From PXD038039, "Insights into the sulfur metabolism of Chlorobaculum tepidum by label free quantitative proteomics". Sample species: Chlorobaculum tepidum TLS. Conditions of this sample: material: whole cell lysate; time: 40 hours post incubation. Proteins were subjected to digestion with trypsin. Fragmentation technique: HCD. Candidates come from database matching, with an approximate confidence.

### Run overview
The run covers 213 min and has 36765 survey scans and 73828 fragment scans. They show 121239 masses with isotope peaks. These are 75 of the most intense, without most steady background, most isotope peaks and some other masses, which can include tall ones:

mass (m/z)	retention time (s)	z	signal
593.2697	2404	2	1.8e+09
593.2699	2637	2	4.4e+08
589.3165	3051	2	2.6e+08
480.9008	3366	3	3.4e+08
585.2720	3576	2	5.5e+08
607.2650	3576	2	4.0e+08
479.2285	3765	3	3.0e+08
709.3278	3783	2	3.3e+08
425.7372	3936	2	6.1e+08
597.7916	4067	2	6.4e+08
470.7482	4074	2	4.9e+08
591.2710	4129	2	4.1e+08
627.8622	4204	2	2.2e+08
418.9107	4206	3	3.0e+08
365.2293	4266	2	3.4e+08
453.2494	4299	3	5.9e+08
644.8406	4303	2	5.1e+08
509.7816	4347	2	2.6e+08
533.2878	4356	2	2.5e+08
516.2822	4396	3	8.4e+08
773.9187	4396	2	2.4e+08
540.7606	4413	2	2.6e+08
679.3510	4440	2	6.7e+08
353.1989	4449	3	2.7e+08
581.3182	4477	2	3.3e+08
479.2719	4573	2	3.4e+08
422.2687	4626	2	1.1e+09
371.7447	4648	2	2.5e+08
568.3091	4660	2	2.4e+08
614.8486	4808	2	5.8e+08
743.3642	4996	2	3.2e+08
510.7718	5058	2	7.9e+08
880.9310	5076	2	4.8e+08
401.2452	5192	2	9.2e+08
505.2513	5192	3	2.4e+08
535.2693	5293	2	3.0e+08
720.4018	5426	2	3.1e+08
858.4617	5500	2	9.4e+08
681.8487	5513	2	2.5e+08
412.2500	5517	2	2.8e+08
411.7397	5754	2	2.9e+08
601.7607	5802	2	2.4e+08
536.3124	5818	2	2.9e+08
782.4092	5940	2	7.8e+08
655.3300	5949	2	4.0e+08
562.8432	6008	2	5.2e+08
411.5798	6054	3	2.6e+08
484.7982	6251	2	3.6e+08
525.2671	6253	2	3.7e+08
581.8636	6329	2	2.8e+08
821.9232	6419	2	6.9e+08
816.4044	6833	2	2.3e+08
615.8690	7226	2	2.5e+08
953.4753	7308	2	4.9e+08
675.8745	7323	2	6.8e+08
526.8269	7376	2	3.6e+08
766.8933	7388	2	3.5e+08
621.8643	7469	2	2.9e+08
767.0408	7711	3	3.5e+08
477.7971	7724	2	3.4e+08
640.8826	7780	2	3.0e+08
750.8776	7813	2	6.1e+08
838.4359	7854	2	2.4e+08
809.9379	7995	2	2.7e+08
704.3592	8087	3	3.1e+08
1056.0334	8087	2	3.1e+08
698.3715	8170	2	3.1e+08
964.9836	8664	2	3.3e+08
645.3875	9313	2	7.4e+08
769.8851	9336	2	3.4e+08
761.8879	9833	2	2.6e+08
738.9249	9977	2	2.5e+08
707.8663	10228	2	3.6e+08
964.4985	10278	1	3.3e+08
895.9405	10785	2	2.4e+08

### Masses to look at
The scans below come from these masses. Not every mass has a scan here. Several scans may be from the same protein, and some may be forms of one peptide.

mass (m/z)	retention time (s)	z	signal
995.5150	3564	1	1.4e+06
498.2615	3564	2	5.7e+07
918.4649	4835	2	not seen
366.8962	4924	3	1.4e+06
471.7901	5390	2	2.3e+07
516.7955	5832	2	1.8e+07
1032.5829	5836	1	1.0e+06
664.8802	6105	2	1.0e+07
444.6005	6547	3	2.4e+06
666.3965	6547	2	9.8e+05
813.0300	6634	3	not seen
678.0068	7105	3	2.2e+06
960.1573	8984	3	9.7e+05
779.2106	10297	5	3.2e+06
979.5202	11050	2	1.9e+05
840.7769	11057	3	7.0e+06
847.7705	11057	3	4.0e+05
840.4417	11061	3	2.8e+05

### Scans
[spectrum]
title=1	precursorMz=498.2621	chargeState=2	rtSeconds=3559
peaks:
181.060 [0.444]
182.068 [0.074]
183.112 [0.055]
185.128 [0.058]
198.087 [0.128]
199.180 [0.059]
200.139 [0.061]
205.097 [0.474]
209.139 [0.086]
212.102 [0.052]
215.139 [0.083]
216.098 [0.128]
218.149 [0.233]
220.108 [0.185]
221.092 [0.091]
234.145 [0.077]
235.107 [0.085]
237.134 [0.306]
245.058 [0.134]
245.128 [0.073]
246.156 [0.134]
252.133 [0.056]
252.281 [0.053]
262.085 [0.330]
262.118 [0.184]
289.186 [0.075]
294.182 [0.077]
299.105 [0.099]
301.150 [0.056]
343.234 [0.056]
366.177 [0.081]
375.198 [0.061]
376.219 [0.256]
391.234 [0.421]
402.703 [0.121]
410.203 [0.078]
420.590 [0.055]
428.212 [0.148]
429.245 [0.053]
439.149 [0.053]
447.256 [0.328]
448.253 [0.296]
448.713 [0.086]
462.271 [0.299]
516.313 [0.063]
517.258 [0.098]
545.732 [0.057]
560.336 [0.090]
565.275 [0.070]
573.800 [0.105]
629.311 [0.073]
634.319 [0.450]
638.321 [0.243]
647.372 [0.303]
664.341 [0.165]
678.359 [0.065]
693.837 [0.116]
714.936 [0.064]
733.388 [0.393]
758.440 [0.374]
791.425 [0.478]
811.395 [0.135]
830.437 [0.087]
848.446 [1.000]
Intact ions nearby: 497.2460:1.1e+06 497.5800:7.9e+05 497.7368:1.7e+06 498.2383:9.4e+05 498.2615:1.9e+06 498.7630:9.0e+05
First choice: FGGSSIASAAK
Conf.: confident
Alternative assignments: none
From: Aspartokinase/homoserine dehydrogenase (CT2030, Q8KAX1)
Annotation: y10 = 848.446, y9 = 791.425, b2 = 205.097, y5 = 447.256, y7 = 647.372, y4 = 376.219, y2 = 218.149, b3 = 262.118, y6 = 560.336, y10-H2O = 830.437, y3 = 289.186, y2-H2O = 200.139, int. ASAA = 301.150, y5-H2O = 429.245
Probable second peptide in the scan: NM(ox)VGDAPFK [z=2] - b2 = 262.085, y2 = 294.182, y3 = 391.234, y4 = 462.271, y6 = 634.319, y7 = 733.388

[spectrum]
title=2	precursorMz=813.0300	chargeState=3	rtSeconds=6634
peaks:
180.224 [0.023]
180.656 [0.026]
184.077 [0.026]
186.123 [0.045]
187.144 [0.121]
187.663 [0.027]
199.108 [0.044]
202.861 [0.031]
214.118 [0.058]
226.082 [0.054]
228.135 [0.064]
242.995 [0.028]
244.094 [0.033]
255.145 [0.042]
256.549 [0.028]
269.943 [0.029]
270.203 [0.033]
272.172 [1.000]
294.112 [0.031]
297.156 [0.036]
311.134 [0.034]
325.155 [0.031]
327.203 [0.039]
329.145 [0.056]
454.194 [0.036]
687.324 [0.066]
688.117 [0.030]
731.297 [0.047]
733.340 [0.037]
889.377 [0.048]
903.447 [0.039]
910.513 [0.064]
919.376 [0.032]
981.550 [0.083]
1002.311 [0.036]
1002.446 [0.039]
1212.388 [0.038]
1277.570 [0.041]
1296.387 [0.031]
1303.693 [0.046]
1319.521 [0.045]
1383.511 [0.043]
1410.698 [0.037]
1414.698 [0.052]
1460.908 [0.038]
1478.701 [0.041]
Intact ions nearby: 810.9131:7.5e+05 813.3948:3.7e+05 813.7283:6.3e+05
First choice: GGLENVNVEM(ox)TSGMLSDHYDPR
Conf.: leaning
Alternative assignments: GGLENVNVEMTSGM(ox)LSDHYDPR [doubtful]
The fragments leave the site open.
From: Zinc metallopeptidase (CT0786, Q8KEA3)
Annotation (best match): y2 = 272.172, y5 = 687.324, b3 = 228.135, int. NV = 214.118, int. EN-H2O = 226.082, y7 = 889.377, int. NV-CO = 186.123, y2-NH3 = 255.145, y11 = 1277.570, y8 = 1002.446, b5-NH3 = 454.194, int. EN = 244.094

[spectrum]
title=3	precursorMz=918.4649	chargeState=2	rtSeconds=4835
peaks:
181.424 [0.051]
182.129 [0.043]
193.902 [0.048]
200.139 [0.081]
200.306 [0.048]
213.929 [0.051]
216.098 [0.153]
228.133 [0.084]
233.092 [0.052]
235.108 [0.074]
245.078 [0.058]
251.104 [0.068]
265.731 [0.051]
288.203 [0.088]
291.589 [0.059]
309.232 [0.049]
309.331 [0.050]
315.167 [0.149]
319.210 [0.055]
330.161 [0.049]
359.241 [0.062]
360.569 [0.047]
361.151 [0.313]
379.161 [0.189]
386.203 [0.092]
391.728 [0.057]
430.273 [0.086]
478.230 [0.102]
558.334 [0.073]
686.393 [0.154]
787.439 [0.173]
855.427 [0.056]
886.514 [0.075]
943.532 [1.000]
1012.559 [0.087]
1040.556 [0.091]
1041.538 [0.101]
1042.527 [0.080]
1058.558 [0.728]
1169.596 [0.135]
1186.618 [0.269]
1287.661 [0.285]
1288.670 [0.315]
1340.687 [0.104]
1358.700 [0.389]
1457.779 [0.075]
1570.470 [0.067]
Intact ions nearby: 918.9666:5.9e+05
First choice: YSQVATQN(deam)GVTGAQAALR
Conf.: confident
Alternative assignments: none
From: Zinc metallopeptidase (CT0786, Q8KEA3)
Annotation: y10 = 943.532, y11 = 1058.558, y14 = 1358.700, y13 isotope = 1288.670, b3-H2O = 361.151, y13 = 1287.661, y12 = 1186.618, b3 = 379.161, y8 = 787.439, y7 = 686.393, int. SQ = 216.098, int. SQV = 315.167, y12-NH3 = 1169.596, y14-H2O = 1340.687, b4 = 478.230, y11-NH3 = 1041.538, int. SQVA = 386.203, y11-H2O = 1040.556, y2 = 288.203, y4 = 430.273, int. QV = 228.133, int. QV-CO = 200.139, y9 = 886.514, y15 = 1457.779, y5 = 558.334, b2 = 251.104, y3 = 359.241, b2-H2O = 233.092

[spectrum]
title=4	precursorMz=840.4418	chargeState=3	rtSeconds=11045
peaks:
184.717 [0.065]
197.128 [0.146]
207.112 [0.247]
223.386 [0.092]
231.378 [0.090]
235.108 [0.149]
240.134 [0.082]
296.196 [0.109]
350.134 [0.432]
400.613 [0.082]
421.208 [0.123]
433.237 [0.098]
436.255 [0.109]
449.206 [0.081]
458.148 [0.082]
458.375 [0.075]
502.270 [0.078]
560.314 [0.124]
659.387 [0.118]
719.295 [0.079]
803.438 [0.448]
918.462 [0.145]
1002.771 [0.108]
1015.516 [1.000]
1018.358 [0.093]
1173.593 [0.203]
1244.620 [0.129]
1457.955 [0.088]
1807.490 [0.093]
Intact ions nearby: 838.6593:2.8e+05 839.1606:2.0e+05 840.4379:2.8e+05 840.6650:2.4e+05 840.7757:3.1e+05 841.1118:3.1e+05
First choice: SFDVLPVVTGFIASAPDGSVTNLGR
Conf.: fairly confident
Alternative assignments: none
From: Aspartokinase/homoserine dehydrogenase (CT2030, Q8KAX1)
Annotation: y10 = 1015.516, y8 = 803.438, b3 = 350.134, a2 = 207.112, y12 = 1173.593, b2 = 235.108, int. PV = 197.128, y9 = 918.462, y13 = 1244.620, y5 = 560.314, a4 = 421.208, y6 = 659.387, int. PVV = 296.196, b4 = 449.206

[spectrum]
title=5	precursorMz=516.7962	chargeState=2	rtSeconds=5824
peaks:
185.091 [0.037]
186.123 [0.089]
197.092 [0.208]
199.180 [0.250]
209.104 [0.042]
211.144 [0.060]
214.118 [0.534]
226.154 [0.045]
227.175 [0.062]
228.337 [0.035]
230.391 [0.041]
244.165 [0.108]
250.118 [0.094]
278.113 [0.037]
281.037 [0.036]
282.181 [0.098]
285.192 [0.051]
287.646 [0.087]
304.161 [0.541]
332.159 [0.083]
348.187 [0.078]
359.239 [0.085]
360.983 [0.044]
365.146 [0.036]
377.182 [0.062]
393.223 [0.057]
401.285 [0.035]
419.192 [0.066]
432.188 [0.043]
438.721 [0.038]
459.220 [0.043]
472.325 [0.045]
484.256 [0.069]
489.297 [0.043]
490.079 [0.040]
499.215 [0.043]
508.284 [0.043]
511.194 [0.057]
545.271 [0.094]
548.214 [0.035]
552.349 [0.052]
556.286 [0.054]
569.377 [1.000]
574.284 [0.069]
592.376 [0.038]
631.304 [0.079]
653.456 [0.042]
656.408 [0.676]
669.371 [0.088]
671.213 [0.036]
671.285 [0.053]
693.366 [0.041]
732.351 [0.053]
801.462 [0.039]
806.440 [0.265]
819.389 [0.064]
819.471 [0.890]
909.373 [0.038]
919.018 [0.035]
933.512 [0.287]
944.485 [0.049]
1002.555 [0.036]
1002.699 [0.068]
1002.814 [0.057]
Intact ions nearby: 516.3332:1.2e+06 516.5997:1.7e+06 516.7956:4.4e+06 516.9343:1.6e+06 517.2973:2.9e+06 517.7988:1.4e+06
First choice: VNYSPLAIR
Conf.: confident
Alternative assignments: none
From: Zinc metallopeptidase (CT0786, Q8KEA3)
Annotation: y5 = 569.377, y7 = 819.471, y6 = 656.408, b2 = 214.118, y8 = 933.512, b2-NH3 = 197.092, int. PLA = 282.181, int. NY-CO = 250.118, a2 = 186.123, y3 = 359.239, b3 = 377.182, int. PL = 211.144, y5-NH3 = 552.349, y5^2+ = 285.192, y4 = 472.325, precursor-NH3^2+ = 508.284, y7-H2O = 801.462, int. NY = 278.113, int. SP = 185.091, int. NYS = 365.146

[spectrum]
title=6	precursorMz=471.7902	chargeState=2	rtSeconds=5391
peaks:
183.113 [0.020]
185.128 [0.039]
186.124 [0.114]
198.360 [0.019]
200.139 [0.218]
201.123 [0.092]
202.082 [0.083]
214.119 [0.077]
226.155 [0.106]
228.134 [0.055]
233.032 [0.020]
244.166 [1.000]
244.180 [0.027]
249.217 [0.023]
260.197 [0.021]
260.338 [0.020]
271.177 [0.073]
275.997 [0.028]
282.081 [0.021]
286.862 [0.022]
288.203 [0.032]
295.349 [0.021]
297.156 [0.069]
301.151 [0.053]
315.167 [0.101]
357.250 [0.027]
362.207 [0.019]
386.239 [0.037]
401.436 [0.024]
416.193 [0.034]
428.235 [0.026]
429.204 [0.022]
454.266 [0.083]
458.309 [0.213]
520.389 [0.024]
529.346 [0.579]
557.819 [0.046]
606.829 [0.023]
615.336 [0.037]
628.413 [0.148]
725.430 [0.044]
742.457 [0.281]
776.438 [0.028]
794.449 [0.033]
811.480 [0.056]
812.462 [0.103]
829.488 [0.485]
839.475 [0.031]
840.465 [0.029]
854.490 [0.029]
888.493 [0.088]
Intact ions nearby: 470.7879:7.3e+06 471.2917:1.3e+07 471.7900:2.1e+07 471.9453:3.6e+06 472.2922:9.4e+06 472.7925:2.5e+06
First choice: ISNVAGIIR
Conf.: confident
Alternative assignments: none
From: Aspartokinase/homoserine dehydrogenase (CT2030, Q8KAX1)
Annotation: y5 = 529.346, y8 = 829.488, y7 = 742.457, y4 = 458.309, y6 = 628.413, int. NV-CO = 186.124, y8-NH3 = 812.462, b3 = 315.167, b2 = 201.123, int. SN = 202.082, int. NV = 214.119, y2-NH3 = 271.177, b3-H2O = 297.156, y8-H2O = 811.480, int. VAG = 228.134, int. SNV = 301.151, y7-NH3 = 725.430, y2 = 288.203, b2-H2O = 183.113

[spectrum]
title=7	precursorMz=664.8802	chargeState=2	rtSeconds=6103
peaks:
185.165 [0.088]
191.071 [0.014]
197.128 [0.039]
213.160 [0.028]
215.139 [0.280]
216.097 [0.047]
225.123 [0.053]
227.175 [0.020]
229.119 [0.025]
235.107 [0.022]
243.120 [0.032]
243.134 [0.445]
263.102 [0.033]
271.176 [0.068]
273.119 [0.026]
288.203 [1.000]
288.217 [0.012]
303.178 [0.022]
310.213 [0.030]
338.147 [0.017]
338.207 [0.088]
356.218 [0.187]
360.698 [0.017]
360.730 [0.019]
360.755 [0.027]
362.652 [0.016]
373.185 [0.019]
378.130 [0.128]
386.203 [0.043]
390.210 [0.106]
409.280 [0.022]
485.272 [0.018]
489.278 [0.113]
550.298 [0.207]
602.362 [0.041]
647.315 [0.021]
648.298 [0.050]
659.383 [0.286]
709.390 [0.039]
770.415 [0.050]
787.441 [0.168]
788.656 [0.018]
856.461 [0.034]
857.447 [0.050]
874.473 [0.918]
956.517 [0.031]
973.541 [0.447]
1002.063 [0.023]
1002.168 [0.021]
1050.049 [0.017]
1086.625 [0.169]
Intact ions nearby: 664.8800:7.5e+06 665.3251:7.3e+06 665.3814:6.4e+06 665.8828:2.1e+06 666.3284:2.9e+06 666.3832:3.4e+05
First choice: ELLVSQGIVSQR
Conf.: confident
Alternative assignments: none
From: Zinc metallopeptidase (CT0786, Q8KEA3)
Annotation: y8 = 874.473, y9 = 973.541, b2 = 243.134, y6 = 659.383, a2 = 215.139, b3 = 356.218, y10 = 1086.625, y7 = 787.441, y4 = 489.278, y3 = 390.210, int. LV-CO = 185.165, b3-H2O = 338.207, b2-H2O = 225.123, y7-NH3 = 770.415, y8-NH3 = 857.447, int. SQ = 216.097, int. SQGI = 386.203, y5 = 602.362, b7-H2O = 709.390, y8-H2O = 856.461, y9-NH3 = 956.517, int. LV = 213.160, int. SQG = 273.119, y2 = 303.178, int. LL = 227.175, y3-NH3 = 373.185

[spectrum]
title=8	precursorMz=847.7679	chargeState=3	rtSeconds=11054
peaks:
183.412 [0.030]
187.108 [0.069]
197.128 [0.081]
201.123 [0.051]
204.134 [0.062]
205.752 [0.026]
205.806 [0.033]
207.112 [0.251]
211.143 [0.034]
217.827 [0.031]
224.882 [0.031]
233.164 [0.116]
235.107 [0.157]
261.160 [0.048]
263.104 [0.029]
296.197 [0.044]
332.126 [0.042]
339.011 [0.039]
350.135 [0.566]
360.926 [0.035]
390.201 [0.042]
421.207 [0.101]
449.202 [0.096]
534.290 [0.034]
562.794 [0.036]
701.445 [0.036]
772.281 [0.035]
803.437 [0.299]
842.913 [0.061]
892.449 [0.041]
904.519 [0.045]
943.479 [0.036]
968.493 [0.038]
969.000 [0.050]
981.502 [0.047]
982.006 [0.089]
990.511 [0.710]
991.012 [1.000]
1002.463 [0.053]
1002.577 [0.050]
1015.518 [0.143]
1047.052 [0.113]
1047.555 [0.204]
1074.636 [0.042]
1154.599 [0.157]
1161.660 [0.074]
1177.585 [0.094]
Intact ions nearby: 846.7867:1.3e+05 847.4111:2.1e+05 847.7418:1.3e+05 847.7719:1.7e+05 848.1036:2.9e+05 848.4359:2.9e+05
First choice: SFDVLPVVTGFIASAPDGSVTNLGR with a sodium ion in place of a proton (+21.982 Da) (unlocalised)
Conf.: tentative
Alternative assignments: none
From: Aspartokinase/homoserine dehydrogenase (CT2030, Q8KAX1), if the peptide is right
Annotation: y20^2+ isotope = 991.012, y20^2+ = 990.511, b3 = 350.135, y8 = 803.437, a2 = 207.112, y21^2+ isotope = 1047.555, b2 = 235.107, int. FI-CO = 233.164, y21^2+ = 1047.052, a4 = 421.207, b4 = 449.202, y20-H2O^2+ isotope = 982.006, int. PV = 197.128, int. SV = 187.108, y17^2+ = 842.913, int. VT = 201.123, int. FI = 261.160, y20-H2O^2+ = 981.502, int. PVV = 296.197, b3-H2O = 332.126, y18^2+ = 892.449, int. LP = 211.143, int. FD = 263.104

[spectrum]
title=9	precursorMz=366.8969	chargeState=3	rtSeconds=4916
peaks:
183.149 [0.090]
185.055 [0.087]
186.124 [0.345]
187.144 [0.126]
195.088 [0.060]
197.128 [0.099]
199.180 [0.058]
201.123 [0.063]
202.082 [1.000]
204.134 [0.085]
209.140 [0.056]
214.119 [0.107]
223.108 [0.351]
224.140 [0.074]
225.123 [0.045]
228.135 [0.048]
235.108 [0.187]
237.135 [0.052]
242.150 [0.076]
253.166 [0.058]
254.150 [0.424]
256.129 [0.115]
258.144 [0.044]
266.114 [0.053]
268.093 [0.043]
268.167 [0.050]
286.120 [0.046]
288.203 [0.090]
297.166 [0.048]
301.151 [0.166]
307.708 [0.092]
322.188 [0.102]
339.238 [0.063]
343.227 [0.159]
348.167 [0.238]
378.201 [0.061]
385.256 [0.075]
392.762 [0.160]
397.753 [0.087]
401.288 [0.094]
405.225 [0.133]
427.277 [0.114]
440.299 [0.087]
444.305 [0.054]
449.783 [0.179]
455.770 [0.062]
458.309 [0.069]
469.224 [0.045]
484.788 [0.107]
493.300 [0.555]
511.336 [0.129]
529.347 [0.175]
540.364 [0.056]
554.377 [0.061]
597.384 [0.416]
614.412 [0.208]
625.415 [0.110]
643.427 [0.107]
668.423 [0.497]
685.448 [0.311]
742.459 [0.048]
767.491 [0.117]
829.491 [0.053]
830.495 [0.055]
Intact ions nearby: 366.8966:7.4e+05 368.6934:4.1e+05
Against scan 6, this peptide measures about 156.10 Da heavier. Recurring here: scan 6's b2. Moved by the same mass: scan 6's y2 to 444.305 (y3 here), y4 to 614.412 (y5 here), y5 to 685.448 (y6 here).
First choice: ISNVAGIIRR
Conf.: confident
Alternative assignments: none
From: Aspartokinase/homoserine dehydrogenase (CT2030, Q8KAX1)
Annotation: y9^2+ = 493.300, y6-NH3 = 668.423, y5-NH3 = 597.384, y6 = 685.448, y5 = 614.412, y8^2+ = 449.783, int. SNV = 301.151, y7^2+ = 392.762, y6^2+ = 343.227, y7-NH3 = 767.491, y3-NH3 = 427.277, y9-NH3^2+ = 484.788, y5^2+ = 307.708, int. GIIR = 440.299, int. AGI = 242.150, b2 = 201.123, y4-NH3 = 540.364, y3 = 444.305, int. VAG = 228.135

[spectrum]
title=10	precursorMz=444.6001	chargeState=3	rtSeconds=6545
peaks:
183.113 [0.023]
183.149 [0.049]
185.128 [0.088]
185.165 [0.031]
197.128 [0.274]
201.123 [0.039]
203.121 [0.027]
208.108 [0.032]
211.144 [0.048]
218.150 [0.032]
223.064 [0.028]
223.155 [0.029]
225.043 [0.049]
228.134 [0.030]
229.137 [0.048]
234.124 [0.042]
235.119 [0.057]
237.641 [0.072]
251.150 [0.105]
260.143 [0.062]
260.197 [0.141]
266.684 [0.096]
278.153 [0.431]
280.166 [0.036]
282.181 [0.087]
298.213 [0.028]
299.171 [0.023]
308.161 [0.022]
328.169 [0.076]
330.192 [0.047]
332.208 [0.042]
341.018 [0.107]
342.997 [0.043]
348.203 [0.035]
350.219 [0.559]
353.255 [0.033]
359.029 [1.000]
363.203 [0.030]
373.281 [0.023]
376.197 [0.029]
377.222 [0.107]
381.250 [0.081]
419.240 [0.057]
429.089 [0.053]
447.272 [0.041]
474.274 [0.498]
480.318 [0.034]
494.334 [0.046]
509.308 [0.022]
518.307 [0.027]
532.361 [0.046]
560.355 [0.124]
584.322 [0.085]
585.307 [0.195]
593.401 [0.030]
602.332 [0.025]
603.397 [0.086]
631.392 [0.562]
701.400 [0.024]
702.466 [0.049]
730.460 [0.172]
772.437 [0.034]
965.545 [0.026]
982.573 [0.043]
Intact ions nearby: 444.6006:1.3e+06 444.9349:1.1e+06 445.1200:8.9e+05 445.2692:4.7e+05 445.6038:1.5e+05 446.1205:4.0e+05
First choice: VLHPLAVQPVMK
Conf.: confident
Alternative assignments: none
From: Aspartokinase/homoserine dehydrogenase (CT2030, Q8KAX1)
Annotation: b6 = 631.392, b3 = 350.219, y4 = 474.274, y2 = 278.153, int. PV = 197.128, y5-NH3 = 585.307, b7 = 730.460, b5 = 560.355, y3 = 377.222, int. LH = 251.150, int. LA = 185.128, int. PLA = 282.181, a6 = 603.397, int. PLAV = 381.250, int. PVM = 328.169, y4^2+ = 237.641, y2-H2O = 260.143, int. HP = 235.119, int. HPLA = 419.240, int. PL-CO = 183.149, a7 = 702.466, int. PL = 211.144, a5 = 532.361, y9 = 982.573, b3-H2O = 332.208, b4 = 447.272, int. LHP = 348.203, y7 = 772.437, a2 = 185.165, int. VQ = 228.134, int. LH-CO = 223.155, y9-NH3 = 965.545, y5 = 602.332, y6 = 701.400, int. AVQ = 299.171, int. PLAVQ = 509.308

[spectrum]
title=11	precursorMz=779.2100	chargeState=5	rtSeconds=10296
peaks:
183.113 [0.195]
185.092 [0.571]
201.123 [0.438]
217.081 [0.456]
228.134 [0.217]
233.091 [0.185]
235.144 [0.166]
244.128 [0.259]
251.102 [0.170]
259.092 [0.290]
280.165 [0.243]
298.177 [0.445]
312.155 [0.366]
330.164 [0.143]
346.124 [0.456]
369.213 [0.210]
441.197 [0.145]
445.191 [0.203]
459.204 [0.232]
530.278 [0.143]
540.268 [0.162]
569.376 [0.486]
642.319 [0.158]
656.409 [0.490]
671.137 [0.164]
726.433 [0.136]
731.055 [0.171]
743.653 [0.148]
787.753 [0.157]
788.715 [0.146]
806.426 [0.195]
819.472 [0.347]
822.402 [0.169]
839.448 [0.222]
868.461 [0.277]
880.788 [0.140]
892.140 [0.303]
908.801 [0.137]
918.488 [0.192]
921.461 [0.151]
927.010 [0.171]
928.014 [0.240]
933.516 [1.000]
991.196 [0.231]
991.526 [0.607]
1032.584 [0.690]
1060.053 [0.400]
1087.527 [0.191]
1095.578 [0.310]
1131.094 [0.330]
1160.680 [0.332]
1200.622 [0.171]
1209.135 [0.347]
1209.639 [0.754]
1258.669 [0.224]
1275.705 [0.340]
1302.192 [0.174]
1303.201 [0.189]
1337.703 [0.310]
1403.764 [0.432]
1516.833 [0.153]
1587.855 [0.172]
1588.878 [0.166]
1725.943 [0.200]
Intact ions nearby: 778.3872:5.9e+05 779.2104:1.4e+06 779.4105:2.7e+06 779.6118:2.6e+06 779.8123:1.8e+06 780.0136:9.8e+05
Relative to scan 5, this peptide measures about 2859.44 Da heavier. Recurring here: scan 5's y5, y6, y7 and y8.
First choice: LSEEVYSLPSIASVGVAAHEAGHALQDKVNYSPLAIR
Conf.: confident
Alternative assignments: none
From: Zinc metallopeptidase (CT0786, Q8KEA3)
Annotation: y8 = 933.516, y23^2+ isotope = 1209.639, y9 = 1032.584, y18^2+ = 991.526, int. PS = 185.092, y6 = 656.409, y5 = 569.376, int. SE = 217.081, int. SEE = 346.124, int. SLP = 298.177, b2 = 201.123, y12 = 1403.764, y19^2+ = 1060.053, b3-H2O = 312.155, y7 = 819.472, y23^2+ = 1209.135, y11 = 1275.705, y10 = 1160.680, y21^2+ = 1131.094, y20^2+ = 1095.578, y26^2+ = 1337.703, y26^3+ = 892.140, int. EE = 259.092, y25^3+ = 868.461, int. DK = 244.128, int. SLP-H2O = 280.165, b4 = 459.204, y29^3+ = 991.196, y24^2+ = 1258.669, y24^3+ = 839.448, int. GVA = 228.134, int. PSIA = 369.213, int. SEEV = 445.191, b2-H2O = 183.113, y23^3+ = 806.426, y17-NH3^2+ = 918.488, b10-H2O = 1087.527, int. YS-H2O = 233.091, y25^2+ = 1302.192, y17^2+ = 927.010, b11-H2O = 1200.622, int. YS = 251.102, b5-H2O = 540.268, y13 = 1516.833, b8 = 921.461, b4-H2O = 441.197, b3 = 330.164

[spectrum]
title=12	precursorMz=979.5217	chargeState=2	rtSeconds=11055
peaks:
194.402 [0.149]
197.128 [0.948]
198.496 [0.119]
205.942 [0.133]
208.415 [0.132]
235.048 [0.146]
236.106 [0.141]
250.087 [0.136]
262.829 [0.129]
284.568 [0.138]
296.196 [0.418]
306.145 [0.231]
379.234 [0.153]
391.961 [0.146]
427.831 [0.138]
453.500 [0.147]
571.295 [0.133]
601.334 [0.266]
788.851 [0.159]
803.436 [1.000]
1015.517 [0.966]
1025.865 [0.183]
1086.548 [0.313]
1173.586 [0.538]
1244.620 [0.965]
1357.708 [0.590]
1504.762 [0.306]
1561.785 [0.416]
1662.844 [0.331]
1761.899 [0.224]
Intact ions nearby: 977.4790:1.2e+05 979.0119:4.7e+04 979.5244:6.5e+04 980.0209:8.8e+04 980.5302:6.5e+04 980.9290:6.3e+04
Against scan 4, the neutral mass is about 561.27 Da lighter. Recurring here: scan 4's y8, y10, y12 and y13.
First choice: PVVTGFIASAPDGSVTNLGR
Conf.: confident
Alternative assignments: none
From: Aspartokinase/homoserine dehydrogenase (CT2030, Q8KAX1)
Annotation: y8 = 803.436, y10 = 1015.517, y13 = 1244.620, b2 = 197.128, y14 = 1357.708, y12 = 1173.586, b3 = 296.196, y16 = 1561.785, y17 = 1662.844, y11 = 1086.548, y15 = 1504.762, b6 = 601.334, int. TGF = 306.145, y18 = 1761.899, b4-H2O = 379.234

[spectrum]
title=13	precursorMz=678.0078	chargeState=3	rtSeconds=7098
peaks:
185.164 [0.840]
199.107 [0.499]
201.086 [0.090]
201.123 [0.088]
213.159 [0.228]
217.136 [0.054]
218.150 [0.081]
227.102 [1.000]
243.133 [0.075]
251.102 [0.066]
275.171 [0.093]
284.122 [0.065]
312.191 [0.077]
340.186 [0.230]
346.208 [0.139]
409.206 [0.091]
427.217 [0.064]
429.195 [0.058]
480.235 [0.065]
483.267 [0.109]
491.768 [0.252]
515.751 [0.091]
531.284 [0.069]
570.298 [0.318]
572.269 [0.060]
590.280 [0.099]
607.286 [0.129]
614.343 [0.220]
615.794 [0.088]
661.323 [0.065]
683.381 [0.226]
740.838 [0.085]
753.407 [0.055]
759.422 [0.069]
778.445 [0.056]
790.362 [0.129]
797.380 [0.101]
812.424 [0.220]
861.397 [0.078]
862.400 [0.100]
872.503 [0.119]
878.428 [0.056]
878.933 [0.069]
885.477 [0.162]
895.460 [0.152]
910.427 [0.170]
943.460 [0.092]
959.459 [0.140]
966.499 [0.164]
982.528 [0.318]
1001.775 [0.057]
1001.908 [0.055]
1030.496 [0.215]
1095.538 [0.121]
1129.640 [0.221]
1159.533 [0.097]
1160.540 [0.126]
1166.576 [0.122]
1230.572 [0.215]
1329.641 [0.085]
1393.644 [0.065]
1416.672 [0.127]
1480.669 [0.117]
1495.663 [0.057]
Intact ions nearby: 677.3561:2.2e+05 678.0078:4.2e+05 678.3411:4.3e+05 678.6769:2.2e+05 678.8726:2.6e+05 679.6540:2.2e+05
First choice: VIPEISYAEAM(ox)ELSHAGAK
Conf.: confident
Alternative assignments: none
From: Aspartokinase/homoserine dehydrogenase (CT2030, Q8KAX1)
Annotation: int. PE = 227.102, a2 = 185.164, int. PE-CO = 199.107, y6 = 570.298, int. IPE = 340.186, b2 = 213.159, y7 = 683.381, y8 = 812.424, y10 = 1030.496, y12 = 1230.572, y17^2+ = 910.427, y10-CH4SO = 966.499, y9-CH4SO = 895.460, y9 = 959.459, y4 = 346.208, y17^3+ = 607.286, y14-CH4SO = 1416.672, y11 isotope = 1160.540, y12-CH4SO = 1166.576, y11-CH4SO = 1095.538, y14 = 1480.669, y5 = 483.267, y15^2+ = 797.380, int. PEISY = 590.280, y11 = 1159.533, y3 = 275.171, b18^2+ = 943.460, y10^2+ = 515.751, int. AE = 201.086, y2-NH3 = 201.123, y12^2+ = 615.794, y14^2+ = 740.838, y13-CH4SO = 1329.641, y2 = 218.150, int. EI = 243.133, y17-CH4SO^2+ isotope = 878.933, int. SY = 251.102, y13 = 1393.644, y9^2+ = 480.235, int. PEIS = 427.217, y17-CH4SO^2+ = 878.428

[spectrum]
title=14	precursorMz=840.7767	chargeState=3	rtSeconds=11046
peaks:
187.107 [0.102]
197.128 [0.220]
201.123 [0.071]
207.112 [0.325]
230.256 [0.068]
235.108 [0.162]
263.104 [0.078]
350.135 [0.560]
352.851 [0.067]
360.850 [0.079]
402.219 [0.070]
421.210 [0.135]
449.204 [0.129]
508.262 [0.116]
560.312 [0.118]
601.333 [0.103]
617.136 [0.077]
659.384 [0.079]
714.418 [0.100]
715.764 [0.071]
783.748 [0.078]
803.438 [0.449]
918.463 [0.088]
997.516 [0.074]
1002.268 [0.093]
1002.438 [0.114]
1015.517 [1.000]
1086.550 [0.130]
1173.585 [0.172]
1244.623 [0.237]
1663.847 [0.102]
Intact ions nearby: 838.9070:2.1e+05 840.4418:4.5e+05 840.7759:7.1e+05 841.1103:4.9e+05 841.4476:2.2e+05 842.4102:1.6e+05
First choice: SFDVLPVVTGFIASAPDGSVTNLGR selected as M+1
Conf.: fairly confident
Alternative assignments: none
From: Aspartokinase/homoserine dehydrogenase (CT2030, Q8KAX1)
Annotation: y10 = 1015.517, b3 = 350.135, y8 = 803.438, a2 = 207.112, y13 = 1244.623, int. PV = 197.128, y12 = 1173.585, b2 = 235.108, a4 = 421.210, y11 = 1086.550, b4 = 449.204, y5 = 560.312, y10^2+ = 508.262, int. PVVTGF = 601.333, int. SV = 187.107, y9 = 918.463, y6 = 659.384, int. FD = 263.104, int. VT = 201.123, y8^2+ = 402.219

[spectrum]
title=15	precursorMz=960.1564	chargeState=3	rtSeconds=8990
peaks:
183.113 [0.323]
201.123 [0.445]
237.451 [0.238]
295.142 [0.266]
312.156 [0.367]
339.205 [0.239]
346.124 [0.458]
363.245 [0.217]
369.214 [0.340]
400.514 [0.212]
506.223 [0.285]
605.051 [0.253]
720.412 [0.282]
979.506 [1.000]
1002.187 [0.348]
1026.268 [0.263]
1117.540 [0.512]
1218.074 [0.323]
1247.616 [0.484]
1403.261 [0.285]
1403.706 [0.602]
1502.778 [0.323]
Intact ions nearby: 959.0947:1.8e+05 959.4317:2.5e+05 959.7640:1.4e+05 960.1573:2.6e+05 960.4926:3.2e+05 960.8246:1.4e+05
First choice: LSEEVYSLPSIASVGVAAHEAGHALQDK
Conf.: tentative
Alternative assignments: none
From: Zinc metallopeptidase (CT0786, Q8KEA3), if the peptide is right
Annotation: y20^2+ = 979.506, y14 = 1403.706, y12 = 1247.616, int. SEE = 346.124, b2 = 201.123, b3-H2O = 312.156, int. PSIA = 369.214, y15 = 1502.778, b2-H2O = 183.113

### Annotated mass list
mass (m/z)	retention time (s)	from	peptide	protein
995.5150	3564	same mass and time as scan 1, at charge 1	FGGSSIASAAK	Aspartokinase/homoserine dehydrogenase (Q8KAX1)
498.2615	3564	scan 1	FGGSSIASAAK	Aspartokinase/homoserine dehydrogenase (Q8KAX1)
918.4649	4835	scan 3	YSQVATQN(deam)GVTGAQAALR	Zinc metallopeptidase (Q8KEA3)
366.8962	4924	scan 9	ISNVAGIIRR	Aspartokinase/homoserine dehydrogenase (Q8KAX1)
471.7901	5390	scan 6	ISNVAGIIR	Aspartokinase/homoserine dehydrogenase (Q8KAX1)
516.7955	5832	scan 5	VNYSPLAIR	Zinc metallopeptidase (Q8KEA3)
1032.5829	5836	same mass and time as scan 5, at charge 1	VNYSPLAIR	Zinc metallopeptidase (Q8KEA3)
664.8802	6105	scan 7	ELLVSQGIVSQR	Zinc metallopeptidase (Q8KEA3)
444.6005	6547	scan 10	VLHPLAVQPVMK	Aspartokinase/homoserine dehydrogenase (Q8KAX1)
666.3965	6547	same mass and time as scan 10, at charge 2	VLHPLAVQPVMK	Aspartokinase/homoserine dehydrogenase (Q8KAX1)
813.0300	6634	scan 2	GGLENVNVEM(ox)TSGMLSDHYDPR (site uncertain)	Zinc metallopeptidase (Q8KEA3)
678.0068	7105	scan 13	VIPEISYAEAM(ox)ELSHAGAK	Aspartokinase/homoserine dehydrogenase (Q8KAX1)
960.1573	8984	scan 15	LSEEVYSLPSIASVGVAAHEAGHALQDK (uncertain)	Zinc metallopeptidase (Q8KEA3), if the peptide is right
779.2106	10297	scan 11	LSEEVYSLPSIASVGVAAHEAGHALQDKVNYSPLAIR	Zinc metallopeptidase (Q8KEA3)
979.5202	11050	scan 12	PVVTGFIASAPDGSVTNLGR	Aspartokinase/homoserine dehydrogenase (Q8KAX1)
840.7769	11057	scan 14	SFDVLPVVTGFIASAPDGSVTNLGR selected as M+1	Aspartokinase/homoserine dehydrogenase (Q8KAX1)
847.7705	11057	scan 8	SFDVLPVVTGFIASAPDGSVTNLGR and a sodium ion in place of a proton (+21.982 Da), position not fixed by the fragments (only a guess)	Aspartokinase/homoserine dehydrogenase (Q8KAX1), if the peptide is right
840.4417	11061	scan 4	SFDVLPVVTGFIASAPDGSVTNLGR	Aspartokinase/homoserine dehydrogenase (Q8KAX1)

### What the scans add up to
- Scans 1, 4, 6, 9, 10, 12, 13 and 14: 7 peptides of Aspartokinase/homoserine dehydrogenase (CT2030, Q8KAX1). These scans cover residues 6-26, 177-201 and 242-272 of its 818 residues. Scan 8 may belong here too.
- Scans 2, 3, 5, 7 and 11: 5 peptides of Zinc metallopeptidase (CT0786, Q8KEA3). These scans cover residues 33-50, 55-76, 82-118 and 181-192 of its 231 residues. Scan 15 may belong here too.